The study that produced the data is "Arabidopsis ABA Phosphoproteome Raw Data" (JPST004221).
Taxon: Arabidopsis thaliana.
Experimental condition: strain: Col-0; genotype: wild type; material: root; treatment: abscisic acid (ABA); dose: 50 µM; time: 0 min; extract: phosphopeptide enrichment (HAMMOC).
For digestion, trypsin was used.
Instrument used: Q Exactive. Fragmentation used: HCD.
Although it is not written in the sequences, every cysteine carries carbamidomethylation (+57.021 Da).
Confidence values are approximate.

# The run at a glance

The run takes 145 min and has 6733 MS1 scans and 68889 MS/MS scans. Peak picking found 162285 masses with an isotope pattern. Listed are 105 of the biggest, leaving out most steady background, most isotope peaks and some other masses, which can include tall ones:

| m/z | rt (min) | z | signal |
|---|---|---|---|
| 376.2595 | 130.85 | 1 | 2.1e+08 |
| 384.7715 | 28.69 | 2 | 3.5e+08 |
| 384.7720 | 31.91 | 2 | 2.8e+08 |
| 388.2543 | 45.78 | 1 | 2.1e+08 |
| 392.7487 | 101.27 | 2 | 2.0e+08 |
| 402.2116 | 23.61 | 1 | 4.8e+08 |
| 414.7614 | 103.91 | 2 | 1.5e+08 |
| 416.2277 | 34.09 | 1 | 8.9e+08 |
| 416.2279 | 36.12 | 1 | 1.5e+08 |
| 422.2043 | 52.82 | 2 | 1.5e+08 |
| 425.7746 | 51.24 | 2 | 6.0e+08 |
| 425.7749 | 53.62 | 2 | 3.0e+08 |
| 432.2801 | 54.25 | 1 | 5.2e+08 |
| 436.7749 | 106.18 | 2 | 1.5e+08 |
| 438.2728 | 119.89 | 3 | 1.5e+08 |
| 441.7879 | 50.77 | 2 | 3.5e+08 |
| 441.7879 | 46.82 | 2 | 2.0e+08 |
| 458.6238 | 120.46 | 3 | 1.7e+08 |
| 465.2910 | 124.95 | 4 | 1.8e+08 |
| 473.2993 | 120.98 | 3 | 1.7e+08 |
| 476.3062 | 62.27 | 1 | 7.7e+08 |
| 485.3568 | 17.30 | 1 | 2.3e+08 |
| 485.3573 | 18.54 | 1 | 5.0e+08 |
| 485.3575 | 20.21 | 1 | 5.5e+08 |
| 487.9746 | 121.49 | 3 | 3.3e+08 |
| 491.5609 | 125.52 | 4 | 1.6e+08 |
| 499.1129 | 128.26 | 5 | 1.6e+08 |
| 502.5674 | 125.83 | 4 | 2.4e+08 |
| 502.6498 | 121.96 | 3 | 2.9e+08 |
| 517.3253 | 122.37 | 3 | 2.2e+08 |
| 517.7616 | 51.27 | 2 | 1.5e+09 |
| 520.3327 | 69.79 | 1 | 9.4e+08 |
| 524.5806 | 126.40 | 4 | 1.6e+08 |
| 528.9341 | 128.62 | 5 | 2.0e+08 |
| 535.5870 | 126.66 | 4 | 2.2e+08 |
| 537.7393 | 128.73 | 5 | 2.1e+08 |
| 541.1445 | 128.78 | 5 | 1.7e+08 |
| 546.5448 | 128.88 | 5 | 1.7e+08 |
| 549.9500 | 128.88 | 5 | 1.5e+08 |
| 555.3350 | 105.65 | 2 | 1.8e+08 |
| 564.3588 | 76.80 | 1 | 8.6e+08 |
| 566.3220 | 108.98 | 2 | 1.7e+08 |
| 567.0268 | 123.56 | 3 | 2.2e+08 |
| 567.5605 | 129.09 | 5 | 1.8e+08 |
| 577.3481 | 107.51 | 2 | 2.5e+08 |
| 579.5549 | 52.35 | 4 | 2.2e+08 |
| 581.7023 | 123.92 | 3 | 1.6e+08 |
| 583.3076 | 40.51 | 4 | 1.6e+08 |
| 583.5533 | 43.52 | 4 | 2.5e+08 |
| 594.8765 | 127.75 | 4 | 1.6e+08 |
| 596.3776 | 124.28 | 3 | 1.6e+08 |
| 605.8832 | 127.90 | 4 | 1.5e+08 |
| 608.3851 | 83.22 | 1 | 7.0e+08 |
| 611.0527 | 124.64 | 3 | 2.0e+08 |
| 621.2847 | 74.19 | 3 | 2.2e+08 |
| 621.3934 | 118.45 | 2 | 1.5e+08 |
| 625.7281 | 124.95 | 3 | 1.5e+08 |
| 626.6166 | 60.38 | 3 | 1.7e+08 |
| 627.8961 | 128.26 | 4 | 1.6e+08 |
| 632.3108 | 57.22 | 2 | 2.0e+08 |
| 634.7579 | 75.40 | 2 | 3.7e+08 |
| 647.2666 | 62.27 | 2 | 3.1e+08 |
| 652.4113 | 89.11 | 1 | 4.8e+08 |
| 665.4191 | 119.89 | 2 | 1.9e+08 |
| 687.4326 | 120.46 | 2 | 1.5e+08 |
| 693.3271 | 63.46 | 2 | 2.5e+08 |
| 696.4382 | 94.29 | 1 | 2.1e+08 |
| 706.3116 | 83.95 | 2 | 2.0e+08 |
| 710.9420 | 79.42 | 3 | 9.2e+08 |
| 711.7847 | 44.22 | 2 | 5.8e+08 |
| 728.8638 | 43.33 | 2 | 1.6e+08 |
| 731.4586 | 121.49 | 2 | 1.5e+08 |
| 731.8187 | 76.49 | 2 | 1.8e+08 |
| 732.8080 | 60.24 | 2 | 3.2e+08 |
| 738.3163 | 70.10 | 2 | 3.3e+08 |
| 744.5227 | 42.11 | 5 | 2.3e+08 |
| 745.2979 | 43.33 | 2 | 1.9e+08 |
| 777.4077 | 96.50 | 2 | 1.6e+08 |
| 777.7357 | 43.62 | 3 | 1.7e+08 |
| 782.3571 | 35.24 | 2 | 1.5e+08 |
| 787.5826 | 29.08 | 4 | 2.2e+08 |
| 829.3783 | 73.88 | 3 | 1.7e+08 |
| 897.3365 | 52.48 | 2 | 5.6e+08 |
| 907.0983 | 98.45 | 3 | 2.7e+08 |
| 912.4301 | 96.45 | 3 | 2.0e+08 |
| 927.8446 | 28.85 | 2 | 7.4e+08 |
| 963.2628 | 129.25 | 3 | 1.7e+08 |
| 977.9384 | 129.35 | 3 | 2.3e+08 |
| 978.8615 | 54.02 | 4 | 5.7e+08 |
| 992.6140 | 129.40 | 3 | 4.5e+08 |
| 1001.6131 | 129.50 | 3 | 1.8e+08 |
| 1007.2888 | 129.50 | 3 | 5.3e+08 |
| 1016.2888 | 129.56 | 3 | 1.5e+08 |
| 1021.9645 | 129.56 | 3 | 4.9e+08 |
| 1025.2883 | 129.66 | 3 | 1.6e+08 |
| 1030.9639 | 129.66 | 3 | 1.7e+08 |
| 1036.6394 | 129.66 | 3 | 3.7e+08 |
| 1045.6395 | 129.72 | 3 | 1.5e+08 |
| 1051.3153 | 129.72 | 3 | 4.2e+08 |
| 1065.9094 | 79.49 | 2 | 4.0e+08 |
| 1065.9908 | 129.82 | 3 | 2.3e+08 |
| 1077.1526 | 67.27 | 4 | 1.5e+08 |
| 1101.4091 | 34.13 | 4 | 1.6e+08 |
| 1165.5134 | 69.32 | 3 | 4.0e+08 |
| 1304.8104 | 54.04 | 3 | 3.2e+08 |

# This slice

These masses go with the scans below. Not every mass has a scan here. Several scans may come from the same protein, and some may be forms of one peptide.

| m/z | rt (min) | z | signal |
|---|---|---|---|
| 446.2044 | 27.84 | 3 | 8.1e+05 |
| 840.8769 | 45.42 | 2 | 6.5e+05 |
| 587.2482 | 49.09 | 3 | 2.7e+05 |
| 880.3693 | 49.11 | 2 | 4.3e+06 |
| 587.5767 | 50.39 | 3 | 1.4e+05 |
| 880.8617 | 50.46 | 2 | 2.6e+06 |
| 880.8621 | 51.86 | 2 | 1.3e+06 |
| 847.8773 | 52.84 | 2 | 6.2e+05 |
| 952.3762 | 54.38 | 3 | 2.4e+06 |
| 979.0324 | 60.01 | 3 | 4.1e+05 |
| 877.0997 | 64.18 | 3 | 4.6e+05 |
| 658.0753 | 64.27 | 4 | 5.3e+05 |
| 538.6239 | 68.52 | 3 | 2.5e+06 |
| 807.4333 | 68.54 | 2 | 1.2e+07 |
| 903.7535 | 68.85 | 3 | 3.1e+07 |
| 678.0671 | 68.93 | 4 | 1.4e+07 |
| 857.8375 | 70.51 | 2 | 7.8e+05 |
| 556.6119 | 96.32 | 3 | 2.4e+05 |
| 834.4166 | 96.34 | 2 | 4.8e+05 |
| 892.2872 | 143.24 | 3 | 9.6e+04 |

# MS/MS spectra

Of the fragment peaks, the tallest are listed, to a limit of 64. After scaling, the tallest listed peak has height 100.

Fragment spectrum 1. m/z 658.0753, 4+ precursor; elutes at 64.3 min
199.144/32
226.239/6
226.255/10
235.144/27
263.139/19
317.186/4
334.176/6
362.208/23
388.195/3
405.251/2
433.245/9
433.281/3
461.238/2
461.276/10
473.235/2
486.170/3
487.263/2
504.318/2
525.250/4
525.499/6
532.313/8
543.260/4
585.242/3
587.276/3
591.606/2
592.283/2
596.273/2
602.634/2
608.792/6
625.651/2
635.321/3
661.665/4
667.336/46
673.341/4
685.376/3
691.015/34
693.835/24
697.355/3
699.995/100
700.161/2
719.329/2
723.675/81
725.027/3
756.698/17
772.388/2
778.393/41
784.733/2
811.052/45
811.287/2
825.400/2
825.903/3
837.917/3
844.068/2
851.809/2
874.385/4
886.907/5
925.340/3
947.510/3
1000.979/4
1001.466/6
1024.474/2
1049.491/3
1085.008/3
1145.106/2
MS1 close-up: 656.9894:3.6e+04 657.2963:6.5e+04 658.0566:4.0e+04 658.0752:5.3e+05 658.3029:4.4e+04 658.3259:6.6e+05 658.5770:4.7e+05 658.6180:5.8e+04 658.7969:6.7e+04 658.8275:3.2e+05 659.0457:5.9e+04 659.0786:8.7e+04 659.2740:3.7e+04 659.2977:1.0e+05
Peak annotations: b2 (199.144), int VY-CO (235.144), int VY (263.139), int YVA (334.176), b3 (362.208), int VYVA (433.245), a4 (433.281), b4 (461.276), a5 (504.318), b5 (532.313), y13²⁺ (693.835), y19³⁺ (699.995), y20³⁺ (723.675), y21³⁺ (756.698), y22³⁺ (811.052), y16-H3PO4²⁺ (825.400), y16-H3PO4²⁺ 13C (825.903), y23³⁺ (844.068), y16²⁺ (874.385), y19²⁺ (1049.491), y20²⁺ (1085.008)
Best candidate: VVYVAPPRPPS[Phospho]PVREGSEEGSSPR 70%; else VVYVAPPRPPSPVREGSEEGSS[Phospho]PR 10%; else VVYVAPPRPPSPVREGSEEGS[Phospho]SPR 5%
Source protein: Vesicle-associated protein 1-2 (PVA12, Q9SHC8)

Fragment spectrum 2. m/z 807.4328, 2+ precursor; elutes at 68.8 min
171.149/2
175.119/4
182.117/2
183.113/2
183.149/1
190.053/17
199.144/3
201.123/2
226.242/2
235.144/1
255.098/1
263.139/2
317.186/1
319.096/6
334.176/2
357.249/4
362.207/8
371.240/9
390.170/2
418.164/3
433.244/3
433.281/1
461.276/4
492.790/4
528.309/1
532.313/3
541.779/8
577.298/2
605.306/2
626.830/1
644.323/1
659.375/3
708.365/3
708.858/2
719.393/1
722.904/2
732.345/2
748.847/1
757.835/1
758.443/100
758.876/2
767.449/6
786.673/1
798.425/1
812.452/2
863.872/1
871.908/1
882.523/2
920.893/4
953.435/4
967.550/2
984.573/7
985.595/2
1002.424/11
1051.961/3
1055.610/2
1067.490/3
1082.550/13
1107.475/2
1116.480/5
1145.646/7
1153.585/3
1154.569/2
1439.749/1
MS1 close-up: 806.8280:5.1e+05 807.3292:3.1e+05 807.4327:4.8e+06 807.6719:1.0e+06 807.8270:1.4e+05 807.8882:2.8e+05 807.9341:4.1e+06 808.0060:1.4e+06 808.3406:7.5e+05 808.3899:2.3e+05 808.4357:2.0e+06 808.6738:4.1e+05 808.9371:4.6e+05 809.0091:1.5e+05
Peak annotations: a2 (171.149), y1 (175.119), b2 (199.144), int VY-CO (235.144), int VY (263.139), int YVA (334.176), b3 (362.207), y3 (371.240), int VYVA (433.244), a4 (433.281), b4 (461.276), y9-H3PO4²⁺ (492.790), y10-H3PO4²⁺ (528.309), b5 (532.313), y9²⁺ (541.779), y10²⁺ (577.298), y11²⁺ (626.830), y12-H3PO4²⁺ (659.375), y12²⁺ (708.365), y6 (732.345), precursor-H3PO4²⁺ (758.443), precursor-H2O²⁺ (798.425), b8 (882.523), y9-H3PO4 (984.573), y10-H3PO4 (1055.610), y9 (1082.550), b11-H3PO4 (1145.646), y10 (1153.585), b13 (1439.749)
Best candidate: VVYVAPPRPPS[Phospho]PVR 99%
Source protein: Vesicle-associated protein 1-2 (PVA12, Q9SHC8)

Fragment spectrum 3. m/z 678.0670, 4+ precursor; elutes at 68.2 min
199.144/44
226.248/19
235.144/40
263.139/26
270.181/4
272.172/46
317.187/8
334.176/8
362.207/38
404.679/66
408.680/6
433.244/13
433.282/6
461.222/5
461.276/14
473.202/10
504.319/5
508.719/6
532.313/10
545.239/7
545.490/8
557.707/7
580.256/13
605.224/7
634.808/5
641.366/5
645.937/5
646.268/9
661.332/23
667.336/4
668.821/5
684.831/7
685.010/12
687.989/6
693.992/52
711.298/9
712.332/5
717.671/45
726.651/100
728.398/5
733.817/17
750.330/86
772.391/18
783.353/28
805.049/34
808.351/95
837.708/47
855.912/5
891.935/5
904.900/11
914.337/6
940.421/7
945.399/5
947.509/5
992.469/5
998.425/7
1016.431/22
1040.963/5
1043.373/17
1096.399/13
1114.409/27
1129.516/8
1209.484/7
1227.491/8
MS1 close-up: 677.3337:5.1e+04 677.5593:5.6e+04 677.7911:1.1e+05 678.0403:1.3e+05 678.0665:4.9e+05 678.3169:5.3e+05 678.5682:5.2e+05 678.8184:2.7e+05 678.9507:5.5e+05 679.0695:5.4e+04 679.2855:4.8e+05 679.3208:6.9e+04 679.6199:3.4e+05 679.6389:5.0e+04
Against scan 2, this peptide measures about 1095.39 Da heavier. Recurring here: that scan's b2, b3, b4 and b5.
Peak annotations: b2 (199.144), int VY-CO (235.144), int VY (263.139), y2 (272.172), int YVA (334.176), b3 (362.207), int VYVA (433.244), a4 (433.282), b4 (461.276), a5 (504.319), y10-H3PO4²⁺ (508.719), b5 (532.313), y10²⁺ (557.707), y13-H3PO4²⁺ (684.831), y19³⁺ (726.651), y13²⁺ (733.817), y20³⁺ (750.330), y21³⁺ (783.353), y22³⁺ (837.708), y10-H3PO4 (1016.431), y10-H2O (1096.399), y10 (1114.409)
Best candidate: VVYVAPPRPPS[Phospho]PVREGSEEGSS[Phospho]PR 65%; else VVYVAPPRPPS[Phospho]PVREGSEEGS[Phospho]SPR 15%; else VVYVAPPRPPS[Phospho]PVREGS[Phospho]EEGSSPR 5%
Source protein: Vesicle-associated protein 1-2 (PVA12, Q9SHC8)

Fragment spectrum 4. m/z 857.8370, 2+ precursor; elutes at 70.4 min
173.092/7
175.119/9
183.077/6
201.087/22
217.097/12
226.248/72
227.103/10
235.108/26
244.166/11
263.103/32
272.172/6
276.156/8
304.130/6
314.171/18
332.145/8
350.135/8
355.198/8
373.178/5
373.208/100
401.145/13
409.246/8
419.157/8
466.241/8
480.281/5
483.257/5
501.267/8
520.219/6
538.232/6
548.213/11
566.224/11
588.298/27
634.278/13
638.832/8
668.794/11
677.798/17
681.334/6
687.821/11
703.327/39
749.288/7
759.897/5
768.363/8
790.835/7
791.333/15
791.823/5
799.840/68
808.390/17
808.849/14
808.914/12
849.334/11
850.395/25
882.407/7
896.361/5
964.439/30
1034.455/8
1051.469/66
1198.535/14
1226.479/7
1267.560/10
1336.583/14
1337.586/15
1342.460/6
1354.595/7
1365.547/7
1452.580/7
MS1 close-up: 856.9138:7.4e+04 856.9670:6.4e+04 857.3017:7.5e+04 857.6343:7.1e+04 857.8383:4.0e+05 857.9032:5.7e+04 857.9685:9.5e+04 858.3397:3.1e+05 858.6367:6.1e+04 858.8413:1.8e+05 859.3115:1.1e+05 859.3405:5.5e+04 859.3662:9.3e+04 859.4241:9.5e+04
Peak annotations: int PE (227.103), a2 (235.108), b2 (263.103), y2 (276.156), b3 (350.135), y3-H2O (355.198), y3 (373.208), b4-H3PO4 (419.157), y4-H2O (483.257), y4 (501.267), b5-H3PO4 (566.224), y5 (588.298), y11-H3PO4²⁺ (634.278), y12-H3PO4²⁺ (677.798), y6 (703.327), precursor-H3PO4²⁺ (808.849), y7 (850.395), y8 (964.439), y9 (1051.469), y10 (1198.535), y11-H3PO4 (1267.560), b11 (1342.460), y12-H3PO4 (1354.595), y11 (1365.547), y12 (1452.580)
Best candidate: FDSS[Phospho]FSNFDSQPEK 98%
Source protein: Clathrin light chain 3 (At3g51890, F4J5M9)

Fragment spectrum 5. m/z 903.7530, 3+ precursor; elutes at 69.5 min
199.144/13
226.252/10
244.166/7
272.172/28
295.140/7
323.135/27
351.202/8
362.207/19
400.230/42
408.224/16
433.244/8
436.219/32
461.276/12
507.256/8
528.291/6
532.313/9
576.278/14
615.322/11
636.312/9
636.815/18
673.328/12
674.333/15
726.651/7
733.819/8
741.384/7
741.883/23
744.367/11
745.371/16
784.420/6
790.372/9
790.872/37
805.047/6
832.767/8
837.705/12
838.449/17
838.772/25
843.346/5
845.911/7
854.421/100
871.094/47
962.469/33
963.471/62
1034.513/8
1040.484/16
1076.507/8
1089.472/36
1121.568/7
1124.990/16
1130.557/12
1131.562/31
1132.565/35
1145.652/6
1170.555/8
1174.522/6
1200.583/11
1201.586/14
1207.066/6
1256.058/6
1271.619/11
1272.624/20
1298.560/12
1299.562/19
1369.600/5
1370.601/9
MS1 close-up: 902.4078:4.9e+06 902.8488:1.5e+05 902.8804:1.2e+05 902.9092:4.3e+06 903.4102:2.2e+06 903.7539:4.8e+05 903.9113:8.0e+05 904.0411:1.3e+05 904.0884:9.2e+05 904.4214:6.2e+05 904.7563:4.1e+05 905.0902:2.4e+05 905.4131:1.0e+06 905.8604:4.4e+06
Compared with scan 2, the neutral mass is about 1095.39 Da heavier. Shared peaks include that scan's b2, b3, b4 and b5. Moved by the same mass, divided by the ion's charge: scan 2's y9²⁺ to 1089.472 (y19²⁺ here), y10²⁺ to 1124.990 (y20²⁺ here), y11²⁺ to 1174.522 (y21²⁺ here), y12²⁺ to 1256.058 (y22²⁺ here).
Peak annotations: b2 (199.144), y2 (272.172), b3 (362.207), int VYVA (433.244), b4 (461.276), b5 (532.313), y13²⁺ (733.819), y22³⁺ (837.705), precursor-H3PO4³⁺ (871.094), y19-H3PO4²⁺ (1040.484), y19²⁺ (1089.472), y20²⁺ (1124.990), b11-H3PO4 (1145.652), b22-H3PO4²⁺ (1170.555), y21²⁺ (1174.522), y22-H3PO4²⁺ (1207.066), y22²⁺ (1256.058)
Best candidate: VVYVAPPRPPS[Phospho]PVREGSEEGSS[Phospho]PR 70%; else VVYVAPPRPPS[Phospho]PVREGSEEGS[Phospho]SPR 10%; else anything else 20%
Source protein: Vesicle-associated protein 1-2 (PVA12, Q9SHC8), if the peptide is right

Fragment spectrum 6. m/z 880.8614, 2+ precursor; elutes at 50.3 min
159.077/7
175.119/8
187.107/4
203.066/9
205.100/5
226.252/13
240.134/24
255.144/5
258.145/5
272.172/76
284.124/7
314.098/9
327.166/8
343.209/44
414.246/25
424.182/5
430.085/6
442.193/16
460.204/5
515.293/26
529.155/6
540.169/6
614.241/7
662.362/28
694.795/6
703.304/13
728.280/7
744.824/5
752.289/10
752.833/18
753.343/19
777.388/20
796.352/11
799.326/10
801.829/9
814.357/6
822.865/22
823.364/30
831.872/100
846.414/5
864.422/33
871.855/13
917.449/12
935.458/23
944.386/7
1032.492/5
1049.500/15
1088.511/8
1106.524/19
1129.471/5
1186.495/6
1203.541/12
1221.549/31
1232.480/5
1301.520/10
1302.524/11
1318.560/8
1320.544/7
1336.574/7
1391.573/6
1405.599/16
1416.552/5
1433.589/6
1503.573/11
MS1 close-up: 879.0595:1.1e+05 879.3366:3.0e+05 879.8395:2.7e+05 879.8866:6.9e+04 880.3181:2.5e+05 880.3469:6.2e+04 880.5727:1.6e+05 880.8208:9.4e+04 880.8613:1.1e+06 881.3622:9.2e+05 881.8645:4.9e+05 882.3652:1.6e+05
Peak annotations: b2 (159.077), y1 (175.119), int SV (187.107), int SD (203.066), b3-H2O (240.134), y2-NH3 (255.144), b3 (258.145), y2 (272.172), b4-H2O (327.166), y3 (343.209), y4 (414.246), b5-H2O (442.193), b5 (460.204), y5 (515.293), b7-H2O (614.241), y6 (662.362), y14-H3PO4²⁺ (703.304), b8-H2O (728.280), y14²⁺ (752.289), y15-H3PO4²⁺ (752.833), y7 (777.388), y16-H3PO4²⁺ (796.352), b9-H2O (799.326), y15²⁺ (801.829), precursor-H3PO4²⁺ (831.872), y8-H3PO4 (846.414), precursor-H2O²⁺ (871.855), y9-H3PO4 (917.449), y8 (944.386), y11-H3PO4 (1088.511), y10 (1129.471), y11 (1186.495), y12-H3PO4 (1203.541), y12 (1301.520), y12 13C (1302.524), y13-H3PO4 (1318.560), b14-H3PO4 (1320.544), b15-H3PO4 (1391.573), y14-H3PO4 (1405.599), y13 (1416.552), y14 (1503.573)
Best candidate: ASVSDN[Deamidated]GNAS[Phospho]DFTAAPR 90%
Source protein: Vesicle-associated protein 1-2 (PVA12, Q9SHC8)

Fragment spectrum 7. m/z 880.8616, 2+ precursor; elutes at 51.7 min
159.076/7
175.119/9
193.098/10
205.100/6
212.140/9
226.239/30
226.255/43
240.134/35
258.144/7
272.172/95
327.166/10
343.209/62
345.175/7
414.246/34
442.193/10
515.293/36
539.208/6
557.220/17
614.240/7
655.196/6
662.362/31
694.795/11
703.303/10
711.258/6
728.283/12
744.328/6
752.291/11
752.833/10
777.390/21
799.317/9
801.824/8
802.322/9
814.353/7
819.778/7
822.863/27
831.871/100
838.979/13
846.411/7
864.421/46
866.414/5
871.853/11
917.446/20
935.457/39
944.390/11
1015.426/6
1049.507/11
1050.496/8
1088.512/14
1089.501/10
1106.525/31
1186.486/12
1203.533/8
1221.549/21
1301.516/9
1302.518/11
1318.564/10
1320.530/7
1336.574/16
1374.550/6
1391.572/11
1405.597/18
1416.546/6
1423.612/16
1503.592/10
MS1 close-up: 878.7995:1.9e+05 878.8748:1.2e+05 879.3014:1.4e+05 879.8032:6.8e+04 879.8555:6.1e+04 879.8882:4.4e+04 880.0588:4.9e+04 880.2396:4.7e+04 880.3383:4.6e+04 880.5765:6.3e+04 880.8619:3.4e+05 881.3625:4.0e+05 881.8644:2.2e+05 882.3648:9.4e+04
The same precursor as scan 6. Shared peaks include scan 6's y6, y7, y8, y11, y12, y13, y14²⁺ and y15²⁺.
Peak annotations: b2 (159.076), y1 (175.119), b3-H2O (240.134), b3 (258.144), y2 (272.172), b4-H2O (327.166), y3 (343.209), b4 (345.175), y4 (414.246), b5-H2O (442.193), y5 (515.293), b6-H2O (557.220), b7-H2O (614.240), y6 (662.362), y14-H3PO4²⁺ (703.303), b8-H2O (728.283), y14²⁺ (752.291), y15-H3PO4²⁺ (752.833), y7 (777.390), b9-H2O (799.317), y15²⁺ (801.824), y15²⁺ 13C (802.322), precursor-H3PO4²⁺ (831.871), y8-H3PO4 (846.411), precursor-H2O²⁺ (871.853), y9-H3PO4 (917.446), y8 (944.390), y9 (1015.426), y11-H3PO4 (1088.512), y11 (1186.486), y12-H3PO4 (1203.533), y12 (1301.516), y12 13C (1302.518), y13-H3PO4 (1318.564), b14-H3PO4 (1320.530), b15-H3PO4 (1391.572), y14-H3PO4 (1405.597), y13 (1416.546)
Best candidate: ASVSDN[Deamidated]GNAS[Phospho]DFTAAPR 90%
Source protein: Vesicle-associated protein 1-2 (PVA12, Q9SHC8)

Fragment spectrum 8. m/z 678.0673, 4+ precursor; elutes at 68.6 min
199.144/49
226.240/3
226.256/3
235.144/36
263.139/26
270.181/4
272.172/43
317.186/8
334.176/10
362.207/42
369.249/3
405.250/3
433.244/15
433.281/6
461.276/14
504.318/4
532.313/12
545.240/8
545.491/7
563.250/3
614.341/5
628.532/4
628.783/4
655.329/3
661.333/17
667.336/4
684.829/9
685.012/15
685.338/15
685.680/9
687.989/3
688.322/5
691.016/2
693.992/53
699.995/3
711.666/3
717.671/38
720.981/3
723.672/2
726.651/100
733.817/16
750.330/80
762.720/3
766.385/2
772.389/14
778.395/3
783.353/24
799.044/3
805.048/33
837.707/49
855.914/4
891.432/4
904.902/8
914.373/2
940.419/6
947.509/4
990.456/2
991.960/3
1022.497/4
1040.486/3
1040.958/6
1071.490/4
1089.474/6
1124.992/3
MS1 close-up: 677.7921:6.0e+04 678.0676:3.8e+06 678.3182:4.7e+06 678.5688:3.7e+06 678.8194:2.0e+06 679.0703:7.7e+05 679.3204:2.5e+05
Relative to scan 2, this peptide measures about 1095.39 Da heavier. The peaks in common include that scan's b2, b3, b4 and b5. Moved by the same mass, divided by the ion's charge: scan 2's y9²⁺ to 1089.474 (y19²⁺ here), y10²⁺ to 1124.992 (y20²⁺ here).
Peak annotations: b2 (199.144), int VY-CO (235.144), int VY (263.139), y2 (272.172), int YVA (334.176), b3 (362.207), int VYVA (433.244), a4 (433.281), b4 (461.276), a5 (504.318), b5 (532.313), y22⁴⁺ (628.532), y22⁴⁺ 13C (628.783), y13-H3PO4²⁺ (684.829), y19³⁺ (726.651), y13²⁺ (733.817), y20³⁺ (750.330), y21³⁺ (783.353), y22³⁺ (837.707), y16²⁺ (914.373), y18-H3PO4²⁺ (991.960), y19-H3PO4²⁺ (1040.486), y19²⁺ (1089.474), y20²⁺ (1124.992)
Best candidate: VVYVAPPRPPS[Phospho]PVREGSEEGSS[Phospho]PR 80%; else VVYVAPPRPPS[Phospho]PVREGSEEGS[Phospho]SPR 10%
Source protein: Vesicle-associated protein 1-2 (PVA12, Q9SHC8)

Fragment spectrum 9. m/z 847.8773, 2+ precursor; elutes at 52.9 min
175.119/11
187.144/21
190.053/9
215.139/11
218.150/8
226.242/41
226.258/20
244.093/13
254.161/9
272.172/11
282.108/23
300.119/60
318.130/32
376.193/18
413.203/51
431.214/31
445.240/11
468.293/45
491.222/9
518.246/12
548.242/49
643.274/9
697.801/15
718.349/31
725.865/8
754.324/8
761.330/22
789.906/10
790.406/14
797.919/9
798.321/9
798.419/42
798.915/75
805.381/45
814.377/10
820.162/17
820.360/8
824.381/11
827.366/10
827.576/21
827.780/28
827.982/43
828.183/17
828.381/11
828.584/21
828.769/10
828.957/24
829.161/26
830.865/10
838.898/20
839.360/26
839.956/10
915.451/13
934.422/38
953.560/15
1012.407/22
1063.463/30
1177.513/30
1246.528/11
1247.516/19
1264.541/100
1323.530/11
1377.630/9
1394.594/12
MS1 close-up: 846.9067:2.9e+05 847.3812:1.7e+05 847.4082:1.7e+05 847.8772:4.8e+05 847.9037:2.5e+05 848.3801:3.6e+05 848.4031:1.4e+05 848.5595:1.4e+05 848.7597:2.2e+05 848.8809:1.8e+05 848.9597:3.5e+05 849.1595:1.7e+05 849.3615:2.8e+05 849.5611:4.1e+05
Peak annotations: y1 (175.119), int TL-CO (187.144), int TL (215.139), int NE (244.093), b3-H2O (300.119), b3 (318.130), y3 (376.193), b4-H2O (413.203), b4 (431.214), y4 (491.222), b5 (518.246), y5 (548.242), y7 (718.349), b7 (761.330), y8 (805.381), precursor-NH3²⁺ (839.360), y9 (934.422), y10 (1063.463), y11 (1177.513), y12-H2O (1246.528), y12-NH3 (1247.516), y12 (1264.541), y13 (1377.630)
Best candidate: [Acetyl]-SSTLSNEESGLGDSNR 99%
Source protein: Clathrin light chain 3 (At3g51890, F4J5M9)

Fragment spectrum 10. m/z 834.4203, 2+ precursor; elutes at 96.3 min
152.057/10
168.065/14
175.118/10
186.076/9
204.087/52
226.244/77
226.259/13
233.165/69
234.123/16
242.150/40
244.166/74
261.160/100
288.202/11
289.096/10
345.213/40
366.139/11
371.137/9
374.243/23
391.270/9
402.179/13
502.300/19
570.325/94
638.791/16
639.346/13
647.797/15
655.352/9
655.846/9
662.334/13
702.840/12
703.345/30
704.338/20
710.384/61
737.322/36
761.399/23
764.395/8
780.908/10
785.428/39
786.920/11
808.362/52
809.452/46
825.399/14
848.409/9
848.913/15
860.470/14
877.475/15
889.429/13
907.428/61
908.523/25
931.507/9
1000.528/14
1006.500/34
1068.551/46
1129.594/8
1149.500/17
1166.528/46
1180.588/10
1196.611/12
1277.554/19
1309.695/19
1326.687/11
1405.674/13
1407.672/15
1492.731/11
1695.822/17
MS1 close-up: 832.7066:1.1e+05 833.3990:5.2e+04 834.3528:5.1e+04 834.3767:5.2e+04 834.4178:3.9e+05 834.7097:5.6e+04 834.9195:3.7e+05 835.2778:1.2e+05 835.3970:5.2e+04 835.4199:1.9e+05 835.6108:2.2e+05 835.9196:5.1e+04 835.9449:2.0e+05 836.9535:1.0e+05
Peak annotations: a2 (233.165), int LQ (242.150), y2 (244.166), b2 (261.160), int QC (289.096), y3 (345.213), b3 (374.243), int LQC (402.179), b4 (502.300), y6 (570.325), y12-H2O²⁺ (638.791), y7-H3PO4 (639.346), y12²⁺ (647.797), y13-H3PO4²⁺ (655.352), b5 (662.334), y13²⁺ (704.338), y8-H3PO4 (710.384), y7 (737.322), b6 (761.399), precursor-H3PO4²⁺ (785.428), y8 (808.362), y9-H3PO4 (809.452), b7 (860.470), y9 (907.428), y10-H3PO4 (908.523), b8 (931.507), b9-H3PO4 (1000.528), y10 (1006.500), y11-H3PO4 (1068.551), y11-NH3 (1149.500), y11 (1166.528), y12-H3PO4 (1196.611), y12-NH3 (1277.554), y13-H3PO4 (1309.695), b13-H3PO4 (1326.687), y13 (1407.672)
Best candidate: FLLQCVVAS[Phospho]PGATPK 90%
Source protein: Vesicle-associated protein 1-2 (PVA12, Q9SHC8)

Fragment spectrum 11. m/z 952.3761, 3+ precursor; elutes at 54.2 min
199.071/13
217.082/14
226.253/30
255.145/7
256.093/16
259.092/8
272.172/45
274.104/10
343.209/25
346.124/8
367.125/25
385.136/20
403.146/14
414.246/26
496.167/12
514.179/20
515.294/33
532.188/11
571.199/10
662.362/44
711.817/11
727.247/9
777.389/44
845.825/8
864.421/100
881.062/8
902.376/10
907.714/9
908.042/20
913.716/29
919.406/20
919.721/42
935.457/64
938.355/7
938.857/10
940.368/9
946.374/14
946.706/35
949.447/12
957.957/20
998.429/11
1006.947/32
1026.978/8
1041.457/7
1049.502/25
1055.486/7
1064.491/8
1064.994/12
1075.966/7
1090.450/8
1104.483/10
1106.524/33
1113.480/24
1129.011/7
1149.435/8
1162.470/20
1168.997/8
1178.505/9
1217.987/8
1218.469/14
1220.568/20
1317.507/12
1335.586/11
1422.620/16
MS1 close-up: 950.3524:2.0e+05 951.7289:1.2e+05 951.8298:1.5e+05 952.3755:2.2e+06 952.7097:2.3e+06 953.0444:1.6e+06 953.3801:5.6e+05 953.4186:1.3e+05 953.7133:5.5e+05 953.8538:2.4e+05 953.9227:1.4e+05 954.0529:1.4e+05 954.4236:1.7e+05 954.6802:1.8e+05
Relative to scan 7, the neutral mass is about 1094.40 Da heavier. Recurring here: that scan's y2, y3, y4, y5, y6 and y7.
Peak annotations: int SE-H2O (199.071), int SE (217.082), y2-NH3 (255.145), b3-H2O (256.093), int EE (259.092), y2 (272.172), b3 (274.104), y3 (343.209), int SEE (346.124), b4-H2O (385.136), b4 (403.146), y4 (414.246), b5-H2O (514.179), y5 (515.294), b5 (532.188), b6-H2O (571.199), y6 (662.362), y14²⁺ (711.817), y7 (777.389), y8 (864.421), precursor-H3PO4³⁺ (919.721), y9 (935.457), precursor-H2O³⁺ (946.374), precursor-NH3³⁺ (946.706), y19-H3PO4²⁺ (957.957), y19²⁺ (1006.947), y20-H3PO4²⁺ (1041.457), y10 (1049.502), y20²⁺ (1090.450), y11 (1106.524), y22-H3PO4²⁺ (1113.480), y22²⁺ (1162.470), y23-H2O²⁺ (1217.987), y23-NH3²⁺ (1218.469), y12 (1220.568), y13 (1335.586), y14 (1422.620)
Best candidate: EGSEEGSS[Phospho]PRAS[Phospho]VSDNGNASDFTAAPR 95%
Source protein: Vesicle-associated protein 1-2 (PVA12, Q9SHC8)

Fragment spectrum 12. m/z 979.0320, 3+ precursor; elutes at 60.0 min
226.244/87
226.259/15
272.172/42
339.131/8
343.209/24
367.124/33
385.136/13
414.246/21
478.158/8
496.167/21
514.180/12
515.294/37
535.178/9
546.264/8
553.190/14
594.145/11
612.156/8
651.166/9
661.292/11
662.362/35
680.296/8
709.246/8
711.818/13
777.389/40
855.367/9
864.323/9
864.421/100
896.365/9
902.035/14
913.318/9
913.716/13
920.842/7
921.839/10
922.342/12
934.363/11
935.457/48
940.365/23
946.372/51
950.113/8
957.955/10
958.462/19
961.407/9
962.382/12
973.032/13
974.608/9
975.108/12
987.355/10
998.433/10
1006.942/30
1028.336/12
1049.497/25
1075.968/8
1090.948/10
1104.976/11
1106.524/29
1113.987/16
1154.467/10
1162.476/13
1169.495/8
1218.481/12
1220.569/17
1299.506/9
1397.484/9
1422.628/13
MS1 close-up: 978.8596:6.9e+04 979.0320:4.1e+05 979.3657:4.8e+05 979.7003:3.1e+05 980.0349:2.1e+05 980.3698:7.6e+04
Against scan 11, this peptide measures about 79.97 Da heavier. Shared peaks include scan 11's y9, y10, y11, y12, y14, y14²⁺, y19²⁺ and y22²⁺. Shifted by that mass: that scan's b5 to 612.156.
Peak annotations: y2 (272.172), y3 (343.209), b4-H3PO4 (385.136), y4 (414.246), b5-H3PO4 (514.180), y5 (515.294), b5-H2O (594.145), b5 (612.156), b6-H2O (651.166), y6 (662.362), y14²⁺ (711.818), y7 (777.389), y8 (864.421), y9 (935.457), precursor-H3PO4³⁺ (946.372), y19-H3PO4²⁺ (957.955), y19-H3PO4²⁺ 13C (958.462), precursor-H2O³⁺ (973.032), b19-H3PO4²⁺ (987.355), y19-NH3²⁺ (998.433), y19²⁺ (1006.942), y10 (1049.497), y11 (1106.524), y22²⁺ (1162.476), y23-NH3²⁺ (1218.481), y12 (1220.569), y14 (1422.628)
Best candidate: EGS[Phospho]EEGSS[Phospho]PRAS[Phospho]VSDNGNASDFTAAPR 90%
Source protein: Vesicle-associated protein 1-2 (PVA12, Q9SHC8)

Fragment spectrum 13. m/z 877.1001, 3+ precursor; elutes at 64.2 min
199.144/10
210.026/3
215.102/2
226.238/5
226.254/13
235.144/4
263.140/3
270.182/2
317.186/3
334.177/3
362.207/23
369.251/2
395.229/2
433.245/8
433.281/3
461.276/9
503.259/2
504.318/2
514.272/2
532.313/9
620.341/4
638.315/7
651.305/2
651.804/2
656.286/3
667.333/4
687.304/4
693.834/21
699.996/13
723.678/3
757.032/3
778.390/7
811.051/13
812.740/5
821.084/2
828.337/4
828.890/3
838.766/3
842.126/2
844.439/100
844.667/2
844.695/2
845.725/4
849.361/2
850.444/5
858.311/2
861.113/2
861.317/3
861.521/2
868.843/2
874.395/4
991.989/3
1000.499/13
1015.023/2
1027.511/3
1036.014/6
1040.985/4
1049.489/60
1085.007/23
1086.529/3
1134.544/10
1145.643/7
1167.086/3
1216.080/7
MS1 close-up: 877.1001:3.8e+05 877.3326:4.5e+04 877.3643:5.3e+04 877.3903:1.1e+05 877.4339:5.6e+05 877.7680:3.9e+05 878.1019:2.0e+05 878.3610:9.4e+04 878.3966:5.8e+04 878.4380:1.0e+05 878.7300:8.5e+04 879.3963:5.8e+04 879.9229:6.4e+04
Relative to scan 2, the neutral mass is about 1015.43 Da heavier. The peaks in common include that scan's b2, b3, b4 and b5. Moved by the same mass, divided by the ion's charge: that scan's y9²⁺ to 1049.489 (y19²⁺ here), y10²⁺ to 1085.007 (y20²⁺ here), y11²⁺ to 1134.544 (y21²⁺ here), y12²⁺ to 1216.080 (y22²⁺ here).
Peak annotations: b2 (199.144), int VY-CO (235.144), int VY (263.140), int YVA (334.177), b3 (362.207), int VYVA (433.245), a4 (433.281), b4 (461.276), y5 (503.259), a5 (504.318), b5 (532.313), y13²⁺ (693.834), y22³⁺ (811.051), precursor-H3PO4³⁺ (844.439), y19-H3PO4²⁺ (1000.499), b19-H3PO4²⁺ (1015.023), y20-H3PO4²⁺ (1036.014), y19-NH3²⁺ (1040.985), y19²⁺ (1049.489), y20²⁺ (1085.007), y21²⁺ (1134.544), b11-H3PO4 (1145.643), y22-H3PO4²⁺ (1167.086), y22²⁺ (1216.080)
Best candidate: VVYVAPPRPPS[Phospho]PVREGSEEGSSPR 90%
Source protein: Vesicle-associated protein 1-2 (PVA12, Q9SHC8)

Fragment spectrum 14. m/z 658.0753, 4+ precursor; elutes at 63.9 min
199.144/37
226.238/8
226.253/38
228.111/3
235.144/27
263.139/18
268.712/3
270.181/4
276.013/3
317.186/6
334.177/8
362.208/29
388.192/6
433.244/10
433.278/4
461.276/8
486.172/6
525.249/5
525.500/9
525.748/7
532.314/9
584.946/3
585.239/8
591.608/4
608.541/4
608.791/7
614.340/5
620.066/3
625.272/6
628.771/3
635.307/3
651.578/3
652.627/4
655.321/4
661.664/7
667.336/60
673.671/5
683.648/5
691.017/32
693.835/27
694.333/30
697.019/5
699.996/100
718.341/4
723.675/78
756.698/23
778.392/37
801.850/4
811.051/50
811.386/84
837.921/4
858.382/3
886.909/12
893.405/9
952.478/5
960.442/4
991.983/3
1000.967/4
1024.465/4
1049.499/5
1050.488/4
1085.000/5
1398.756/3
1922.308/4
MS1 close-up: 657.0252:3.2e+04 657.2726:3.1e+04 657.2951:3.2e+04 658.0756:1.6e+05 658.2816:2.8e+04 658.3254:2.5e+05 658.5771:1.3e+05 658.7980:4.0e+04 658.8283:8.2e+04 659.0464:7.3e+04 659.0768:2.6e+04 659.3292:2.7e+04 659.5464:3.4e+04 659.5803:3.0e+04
The same neutral mass as scan 13, at another charge and at about the same time. Shared peaks include scan 13's b2, b3, b4, b5, y13²⁺, y19²⁺, y20²⁺ and y22³⁺.
Peak annotations: b2 (199.144), int VY-CO (235.144), int VY (263.139), int YVA (334.177), b3 (362.208), int VYVA (433.244), a4 (433.278), b4 (461.276), b5 (532.314), y22⁴⁺ (608.541), y22⁴⁺ 13C (608.791), y13²⁺ (693.835), y13²⁺ 13C (694.333), y19³⁺ (699.996), y20³⁺ (723.675), y21³⁺ (756.698), y22³⁺ (811.051), y22³⁺ 13C (811.386), y18²⁺ (1000.967), y19²⁺ (1049.499), y20²⁺ (1085.000)
Best candidate: VVYVAPPRPPS[Phospho]PVREGSEEGSSPR 70%; else VVYVAPPRPPSPVREGSEEGSS[Phospho]PR 10%; else VVYVAPPRPPSPVREGSEEGS[Phospho]SPR 5%
Source protein: Vesicle-associated protein 1-2 (PVA12, Q9SHC8)

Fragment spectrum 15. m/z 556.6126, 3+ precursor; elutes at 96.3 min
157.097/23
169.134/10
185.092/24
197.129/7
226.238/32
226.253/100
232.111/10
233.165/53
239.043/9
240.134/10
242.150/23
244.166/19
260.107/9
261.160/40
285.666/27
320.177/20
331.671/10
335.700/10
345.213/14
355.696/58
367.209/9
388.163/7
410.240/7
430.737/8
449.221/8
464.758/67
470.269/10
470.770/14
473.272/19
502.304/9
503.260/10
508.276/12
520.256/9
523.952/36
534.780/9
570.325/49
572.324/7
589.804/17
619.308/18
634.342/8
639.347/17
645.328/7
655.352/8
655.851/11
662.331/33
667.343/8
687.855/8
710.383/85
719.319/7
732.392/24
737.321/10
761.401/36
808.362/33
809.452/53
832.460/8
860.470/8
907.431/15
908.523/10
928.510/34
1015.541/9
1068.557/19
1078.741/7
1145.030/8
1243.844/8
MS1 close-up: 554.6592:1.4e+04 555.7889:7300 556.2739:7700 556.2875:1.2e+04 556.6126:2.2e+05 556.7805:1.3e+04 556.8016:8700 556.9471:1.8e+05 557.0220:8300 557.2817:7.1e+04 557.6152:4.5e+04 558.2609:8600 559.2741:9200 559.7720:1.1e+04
Same neutral mass as scan 10, in a different charge state and at about the same time. Recurring here: scan 10's b6, b7, y2, y3, y6, y7, y8 and y9.
Peak annotations: int CV-CO (232.111), a2 (233.165), int AS[Phospho] (239.043), int LQ (242.150), y2 (244.166), int CV (260.107), b2 (261.160), y6²⁺ (285.666), y7-H3PO4²⁺ (320.177), y3 (345.213), y8-H3PO4²⁺ (355.696), int QCV (388.163), y5 (473.272), b4 (502.304), precursor-H3PO4³⁺ (523.952), y11-H3PO4²⁺ (534.780), y6 (570.325), a5 (634.342), y7-H3PO4 (639.347), y13-H3PO4²⁺ (655.352), y13-H3PO4²⁺ 13C (655.851), b5 (662.331), y8-H3PO4 (710.383), y7-H2O (719.319), y7 (737.321), b6 (761.401), y8 (808.362), y9-H3PO4 (809.452), b7 (860.470), y9 (907.431), y10-H3PO4 (908.523), y11-H3PO4 (1068.557)
Best candidate: FLLQCVVAS[Phospho]PGATPK 99%
Source protein: Vesicle-associated protein 1-2 (PVA12, Q9SHC8)

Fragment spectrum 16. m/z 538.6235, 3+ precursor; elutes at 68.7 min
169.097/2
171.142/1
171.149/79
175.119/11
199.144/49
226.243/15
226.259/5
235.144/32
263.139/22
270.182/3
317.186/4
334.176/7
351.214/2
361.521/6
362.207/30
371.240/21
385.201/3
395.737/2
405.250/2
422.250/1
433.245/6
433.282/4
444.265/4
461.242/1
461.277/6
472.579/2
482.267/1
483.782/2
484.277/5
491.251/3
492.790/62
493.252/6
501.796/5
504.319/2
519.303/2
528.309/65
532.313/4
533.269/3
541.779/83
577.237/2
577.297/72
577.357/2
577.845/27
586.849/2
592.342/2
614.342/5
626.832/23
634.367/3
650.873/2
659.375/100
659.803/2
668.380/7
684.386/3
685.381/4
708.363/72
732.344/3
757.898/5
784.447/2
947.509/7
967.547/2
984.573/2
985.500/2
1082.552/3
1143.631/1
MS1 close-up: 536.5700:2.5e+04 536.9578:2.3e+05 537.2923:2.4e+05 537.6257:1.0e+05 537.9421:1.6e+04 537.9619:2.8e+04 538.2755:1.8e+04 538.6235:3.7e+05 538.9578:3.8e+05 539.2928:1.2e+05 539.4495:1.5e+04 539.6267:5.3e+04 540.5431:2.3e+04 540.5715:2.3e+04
The same neutral mass as scan 2, in a different charge state and at about the same time. Recurring here: scan 2's y1, y3, y6, y9, y9²⁺, y10²⁺, y11²⁺ and y12²⁺.
Peak annotations: int AP (169.097), a2 (171.149), y1 (175.119), b2 (199.144), int VY-CO (235.144), int VY (263.139), int YVA (334.176), int PPR (351.214), b3 (362.207), y3 (371.240), y7-H3PO4²⁺ (395.737), int APPR (422.250), int VYVA (433.245), a4 (433.282), y8-H3PO4²⁺ (444.265), b4 (461.277), y12³⁺ (472.579), y9-H3PO4²⁺ (492.790), y8²⁺ (493.252), a5 (504.319), y10-H3PO4²⁺ (528.309), b5 (532.313), y9-NH3²⁺ (533.269), y9²⁺ (541.779), y10²⁺ (577.297), y11-H3PO4²⁺ (577.845), y11²⁺ (626.832), y6-H3PO4 (634.367), y12-H3PO4²⁺ (659.375), y12²⁺ (708.363), y6 (732.344), y13²⁺ (757.898), y9-H3PO4 (984.573), y8 (985.500), y9 (1082.552)
Best candidate: VVYVAPPRPPS[Phospho]PVR 99%
Source protein: Vesicle-associated protein 1-2 (PVA12, Q9SHC8)

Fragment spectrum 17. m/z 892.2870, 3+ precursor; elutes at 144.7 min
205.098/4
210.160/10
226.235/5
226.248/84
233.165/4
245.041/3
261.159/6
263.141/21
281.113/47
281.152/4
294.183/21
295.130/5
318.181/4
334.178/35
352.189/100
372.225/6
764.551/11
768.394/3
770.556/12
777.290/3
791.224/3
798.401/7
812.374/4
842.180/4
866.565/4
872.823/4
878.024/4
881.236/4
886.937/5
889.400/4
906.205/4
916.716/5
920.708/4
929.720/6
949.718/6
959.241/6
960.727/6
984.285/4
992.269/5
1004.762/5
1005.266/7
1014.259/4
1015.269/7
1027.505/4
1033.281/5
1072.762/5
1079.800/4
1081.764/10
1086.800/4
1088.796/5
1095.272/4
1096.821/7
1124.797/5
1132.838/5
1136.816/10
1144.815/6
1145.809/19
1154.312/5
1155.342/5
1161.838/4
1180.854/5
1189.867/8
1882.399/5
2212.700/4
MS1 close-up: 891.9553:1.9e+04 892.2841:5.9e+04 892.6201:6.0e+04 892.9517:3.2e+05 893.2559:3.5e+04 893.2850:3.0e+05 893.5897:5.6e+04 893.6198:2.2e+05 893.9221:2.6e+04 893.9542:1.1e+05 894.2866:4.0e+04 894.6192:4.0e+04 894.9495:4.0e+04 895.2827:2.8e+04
Peak annotations: nothing assigned
Best candidate: not identified

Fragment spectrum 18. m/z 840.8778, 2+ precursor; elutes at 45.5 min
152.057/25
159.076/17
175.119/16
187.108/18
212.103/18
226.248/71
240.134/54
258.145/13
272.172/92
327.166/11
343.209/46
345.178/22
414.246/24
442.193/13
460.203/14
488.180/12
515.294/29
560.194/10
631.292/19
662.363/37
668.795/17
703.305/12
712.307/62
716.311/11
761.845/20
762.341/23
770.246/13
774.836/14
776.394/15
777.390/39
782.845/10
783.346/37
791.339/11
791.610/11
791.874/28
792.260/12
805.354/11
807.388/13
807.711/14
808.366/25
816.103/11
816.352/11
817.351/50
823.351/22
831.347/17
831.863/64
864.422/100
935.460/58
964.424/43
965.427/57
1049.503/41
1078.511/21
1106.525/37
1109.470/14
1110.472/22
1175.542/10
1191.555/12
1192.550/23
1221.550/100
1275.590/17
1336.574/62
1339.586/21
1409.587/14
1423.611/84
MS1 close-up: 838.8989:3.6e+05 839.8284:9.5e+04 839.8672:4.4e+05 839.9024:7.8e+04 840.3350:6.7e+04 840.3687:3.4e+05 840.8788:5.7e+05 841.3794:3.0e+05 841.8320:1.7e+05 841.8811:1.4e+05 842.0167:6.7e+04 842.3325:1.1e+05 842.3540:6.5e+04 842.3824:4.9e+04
Compared with scan 6, the neutral mass is about 79.97 Da lighter. Shared peaks include scan 6's b5, y1, y2, y3, y4, y5, y6 and y7. Shifted by that mass: scan 6's y8 to 864.422, y10 to 1049.503, y11 to 1106.525, y12 to 1221.550, y13 to 1336.574.
Peak annotations: b2 (159.076), y1 (175.119), int SV (187.108), b3-H2O (240.134), b3 (258.145), y2 (272.172), b4-H2O (327.166), y3 (343.209), b4 (345.178), y4 (414.246), b5-H2O (442.193), b5 (460.203), y5 (515.294), y6 (662.363), y13²⁺ (668.795), y14-H2O²⁺ (703.305), y14²⁺ (712.307), y15²⁺ (761.845), y15²⁺ 13C (762.341), y7 (777.390), y16²⁺ (805.354), y8 (864.422), y9 (935.460), y10 (1049.503), y11 (1106.525), y12 (1221.550), y13 (1336.574), b15 (1409.587), y14 (1423.611)
Best candidate: ASVSDN[Deamidated]GNASDFTAAPR 99%
Source protein: Vesicle-associated protein 1-2 (PVA12, Q9SHC8)

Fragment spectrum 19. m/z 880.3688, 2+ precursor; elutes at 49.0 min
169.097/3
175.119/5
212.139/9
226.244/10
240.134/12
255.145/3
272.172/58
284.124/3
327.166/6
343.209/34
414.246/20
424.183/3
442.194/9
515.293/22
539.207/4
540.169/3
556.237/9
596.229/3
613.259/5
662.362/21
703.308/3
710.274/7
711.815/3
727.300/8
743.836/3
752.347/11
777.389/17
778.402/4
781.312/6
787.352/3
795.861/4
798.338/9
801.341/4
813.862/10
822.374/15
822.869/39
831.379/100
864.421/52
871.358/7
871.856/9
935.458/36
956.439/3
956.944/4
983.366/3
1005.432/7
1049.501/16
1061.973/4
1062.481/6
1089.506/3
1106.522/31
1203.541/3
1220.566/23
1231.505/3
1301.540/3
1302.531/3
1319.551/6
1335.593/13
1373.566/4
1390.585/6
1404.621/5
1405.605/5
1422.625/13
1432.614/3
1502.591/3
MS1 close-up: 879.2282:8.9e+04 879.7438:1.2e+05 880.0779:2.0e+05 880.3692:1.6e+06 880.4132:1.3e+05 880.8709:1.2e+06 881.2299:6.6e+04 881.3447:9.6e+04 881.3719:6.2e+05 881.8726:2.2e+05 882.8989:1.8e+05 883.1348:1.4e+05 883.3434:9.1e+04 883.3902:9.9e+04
Relative to scan 6, this peptide measures about 0.99 Da lighter. The peaks in common include scan 6's y1, y2, y3, y4, y5, y6 and y7.
Peak annotations: int AP (169.097), y1 (175.119), b3-H3PO4 (240.134), y2-NH3 (255.145), y2 (272.172), b4-H3PO4 (327.166), y3 (343.209), y4 (414.246), b5-H3PO4 (442.194), y5 (515.293), b5 (540.169), b6-H3PO4 (556.237), b7-H3PO4 (613.259), y6 (662.362), y14-NH3²⁺ (703.308), y14²⁺ (711.815), b8-H3PO4 (727.300), y15-H2O²⁺ (752.347), y7 (777.389), y16-H3PO4²⁺ (795.861), b9-H3PO4 (798.338), precursor-H3PO4²⁺ (831.379), y8 (864.421), precursor-H2O²⁺ (871.358), precursor-NH3²⁺ (871.856), y9 (935.458), y10 (1049.501), y11-NH3 (1089.506), y11 (1106.522), y12-NH3 (1203.541), y12 (1220.566), b14-H3PO4 (1319.551), y13 (1335.593), b15-H3PO4 (1390.585), y14-H2O (1404.621), y14-NH3 (1405.605), y14 (1422.625)
Best candidate: AS[Phospho]VSDNGNASDFTAAPR 85%; else ASVS[Phospho]DNGNASDFTAAPR 15%
Source protein: Vesicle-associated protein 1-2 (PVA12, Q9SHC8)

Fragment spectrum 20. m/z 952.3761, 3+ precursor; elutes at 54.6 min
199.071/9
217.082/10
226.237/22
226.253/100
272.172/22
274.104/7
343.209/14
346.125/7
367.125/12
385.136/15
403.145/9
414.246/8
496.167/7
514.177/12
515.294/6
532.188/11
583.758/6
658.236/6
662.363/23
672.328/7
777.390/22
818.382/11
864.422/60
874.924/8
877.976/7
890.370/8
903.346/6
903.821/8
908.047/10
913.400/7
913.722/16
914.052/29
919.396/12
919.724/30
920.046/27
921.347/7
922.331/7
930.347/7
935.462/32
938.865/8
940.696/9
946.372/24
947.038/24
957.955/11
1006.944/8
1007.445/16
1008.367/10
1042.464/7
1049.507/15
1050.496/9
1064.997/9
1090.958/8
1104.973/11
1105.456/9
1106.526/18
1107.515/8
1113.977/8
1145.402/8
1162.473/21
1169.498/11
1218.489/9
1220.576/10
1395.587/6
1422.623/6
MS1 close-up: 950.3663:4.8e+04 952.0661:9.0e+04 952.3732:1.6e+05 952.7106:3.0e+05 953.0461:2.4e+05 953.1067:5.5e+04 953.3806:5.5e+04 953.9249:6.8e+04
Same precursor as scan 11 and at about the same time. Recurring here: that scan's y8, y9, y10, y11, y12, y14, y19²⁺ and y22²⁺.
Peak annotations: int SE-H2O (199.071), int SE (217.082), y2 (272.172), b3 (274.104), y3 (343.209), int SEE (346.125), b4-H2O (385.136), b4 (403.145), y4 (414.246), b5-H2O (514.177), y5 (515.294), b5 (532.188), b7-H2O (658.236), y6 (662.363), y7 (777.390), y8 (864.422), b17²⁺ (903.821), precursor-H3PO4³⁺ (919.724), y9 (935.462), precursor-H2O³⁺ (946.372), y19-H3PO4²⁺ (957.955), y19²⁺ (1006.944), y19²⁺ 13C (1007.445), y10 (1049.507), y11 (1106.526), y22²⁺ (1162.473), y23-NH3²⁺ (1218.489), y12 (1220.576), y14 (1422.623)
Best candidate: EGSEEGSS[Phospho]PRAS[Phospho]VSDNGNASDFTAAPR 80%; else EGSEEGSS[Phospho]PRASVS[Phospho]DNGNASDFTAAPR 10%
Source protein: Vesicle-associated protein 1-2 (PVA12, Q9SHC8)

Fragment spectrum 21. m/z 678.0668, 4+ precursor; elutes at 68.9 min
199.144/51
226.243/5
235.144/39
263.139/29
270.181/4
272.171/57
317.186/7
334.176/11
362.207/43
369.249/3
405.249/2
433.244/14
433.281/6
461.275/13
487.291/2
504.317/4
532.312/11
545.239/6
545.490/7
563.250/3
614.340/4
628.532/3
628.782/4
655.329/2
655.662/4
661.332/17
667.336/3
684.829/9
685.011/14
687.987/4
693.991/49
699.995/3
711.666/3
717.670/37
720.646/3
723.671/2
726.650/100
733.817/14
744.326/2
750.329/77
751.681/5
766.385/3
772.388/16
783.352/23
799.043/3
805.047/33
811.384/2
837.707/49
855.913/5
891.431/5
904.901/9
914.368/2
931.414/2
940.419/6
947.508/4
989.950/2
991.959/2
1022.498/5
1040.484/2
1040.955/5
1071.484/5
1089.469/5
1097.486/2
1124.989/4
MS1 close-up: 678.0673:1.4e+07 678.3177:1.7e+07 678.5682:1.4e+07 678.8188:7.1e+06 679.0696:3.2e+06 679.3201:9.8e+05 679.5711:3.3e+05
Compared with scan 13, the neutral mass is about 79.96 Da heavier. Recurring here: scan 13's b2, b3, b4 and b5. Shifted by that mass, divided by the ion's charge: that scan's y13²⁺ to 733.817, y19²⁺ to 1089.469, y20²⁺ to 1124.989, y22³⁺ to 837.707.
Peak annotations: b2 (199.144), int VY-CO (235.144), int VY (263.139), y2 (272.171), int YVA (334.176), b3 (362.207), int VYVA (433.244), a4 (433.281), b4 (461.275), a5 (504.317), b5 (532.312), y22⁴⁺ (628.532), y22⁴⁺ 13C (628.782), y13-H3PO4²⁺ (684.829), y19³⁺ (726.650), y13²⁺ (733.817), y20³⁺ (750.329), y21³⁺ (783.352), y22³⁺ (837.707), y16²⁺ (914.368), y18-H3PO4²⁺ (991.959), y19-H3PO4²⁺ (1040.484), y19²⁺ (1089.469), y20²⁺ (1124.989)
Best candidate: VVYVAPPRPPS[Phospho]PVREGSEEGSS[Phospho]PR 75%; else VVYVAPPRPPS[Phospho]PVREGSEEGS[Phospho]SPR 10%
Source protein: Vesicle-associated protein 1-2 (PVA12, Q9SHC8)

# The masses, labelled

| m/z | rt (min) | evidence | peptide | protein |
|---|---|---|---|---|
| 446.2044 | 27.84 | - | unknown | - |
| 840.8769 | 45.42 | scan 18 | ASVSDN[Deamidated]GNASDFTAAPR | PVA12 |
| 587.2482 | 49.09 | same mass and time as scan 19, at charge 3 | AS[Phospho]VSDNGNASDFTAAPR (site uncertain) | PVA12 |
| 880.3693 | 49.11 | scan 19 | AS[Phospho]VSDNGNASDFTAAPR (site uncertain) | PVA12 |
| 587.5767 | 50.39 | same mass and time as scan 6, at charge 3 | ASVSDN[Deamidated]GNAS[Phospho]DFTAAPR | PVA12 |
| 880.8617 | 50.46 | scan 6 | ASVSDN[Deamidated]GNAS[Phospho]DFTAAPR | PVA12 |
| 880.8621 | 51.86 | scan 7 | ASVSDN[Deamidated]GNAS[Phospho]DFTAAPR | PVA12 |
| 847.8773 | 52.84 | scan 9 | [Acetyl]-SSTLSNEESGLGDSNR | At3g51890 |
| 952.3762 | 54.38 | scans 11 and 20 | EGSEEGSS[Phospho]PRAS[Phospho]VSDNGNASDFTAAPR | PVA12 |
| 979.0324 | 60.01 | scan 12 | EGS[Phospho]EEGSS[Phospho]PRAS[Phospho]VSDNGNASDFTAAPR | PVA12 |
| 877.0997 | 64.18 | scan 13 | VVYVAPPRPPS[Phospho]PVREGSEEGSSPR | PVA12 |
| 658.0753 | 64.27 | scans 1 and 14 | VVYVAPPRPPS[Phospho]PVREGSEEGSSPR (site uncertain) | PVA12 |
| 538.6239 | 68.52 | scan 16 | VVYVAPPRPPS[Phospho]PVR | PVA12 |
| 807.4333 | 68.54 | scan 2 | VVYVAPPRPPS[Phospho]PVR | PVA12 |
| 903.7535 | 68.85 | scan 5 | VVYVAPPRPPS[Phospho]PVREGSEEGSS[Phospho]PR (uncertain) | PVA12, if the peptide is right |
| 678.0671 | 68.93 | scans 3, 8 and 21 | VVYVAPPRPPS[Phospho]PVREGSEEGSS[Phospho]PR (site uncertain) | PVA12 |
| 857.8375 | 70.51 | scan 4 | FDSS[Phospho]FSNFDSQPEK | At3g51890 |
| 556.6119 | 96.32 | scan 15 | FLLQCVVAS[Phospho]PGATPK | PVA12 |
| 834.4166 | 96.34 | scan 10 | FLLQCVVAS[Phospho]PGATPK | PVA12 |
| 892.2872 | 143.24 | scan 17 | unknown | - |

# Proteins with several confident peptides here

- Scans 1, 2, 3, 6, 7, 8, 10, 11, 12, 13, 14, 15, 16, 18, 19, 20 and 21: 5 peptides of Vesicle-associated protein 1-2 (PVA12, Q9SHC8). These scans cover residues 86-100 and 122-162 of its 239 residues. Scan 5 may belong here too.
- Scans 4 and 9: 2 peptides of Clathrin light chain 3 (At3g51890, F4J5M9). These scans cover residues 2-17 and 41-54 of its 258 residues.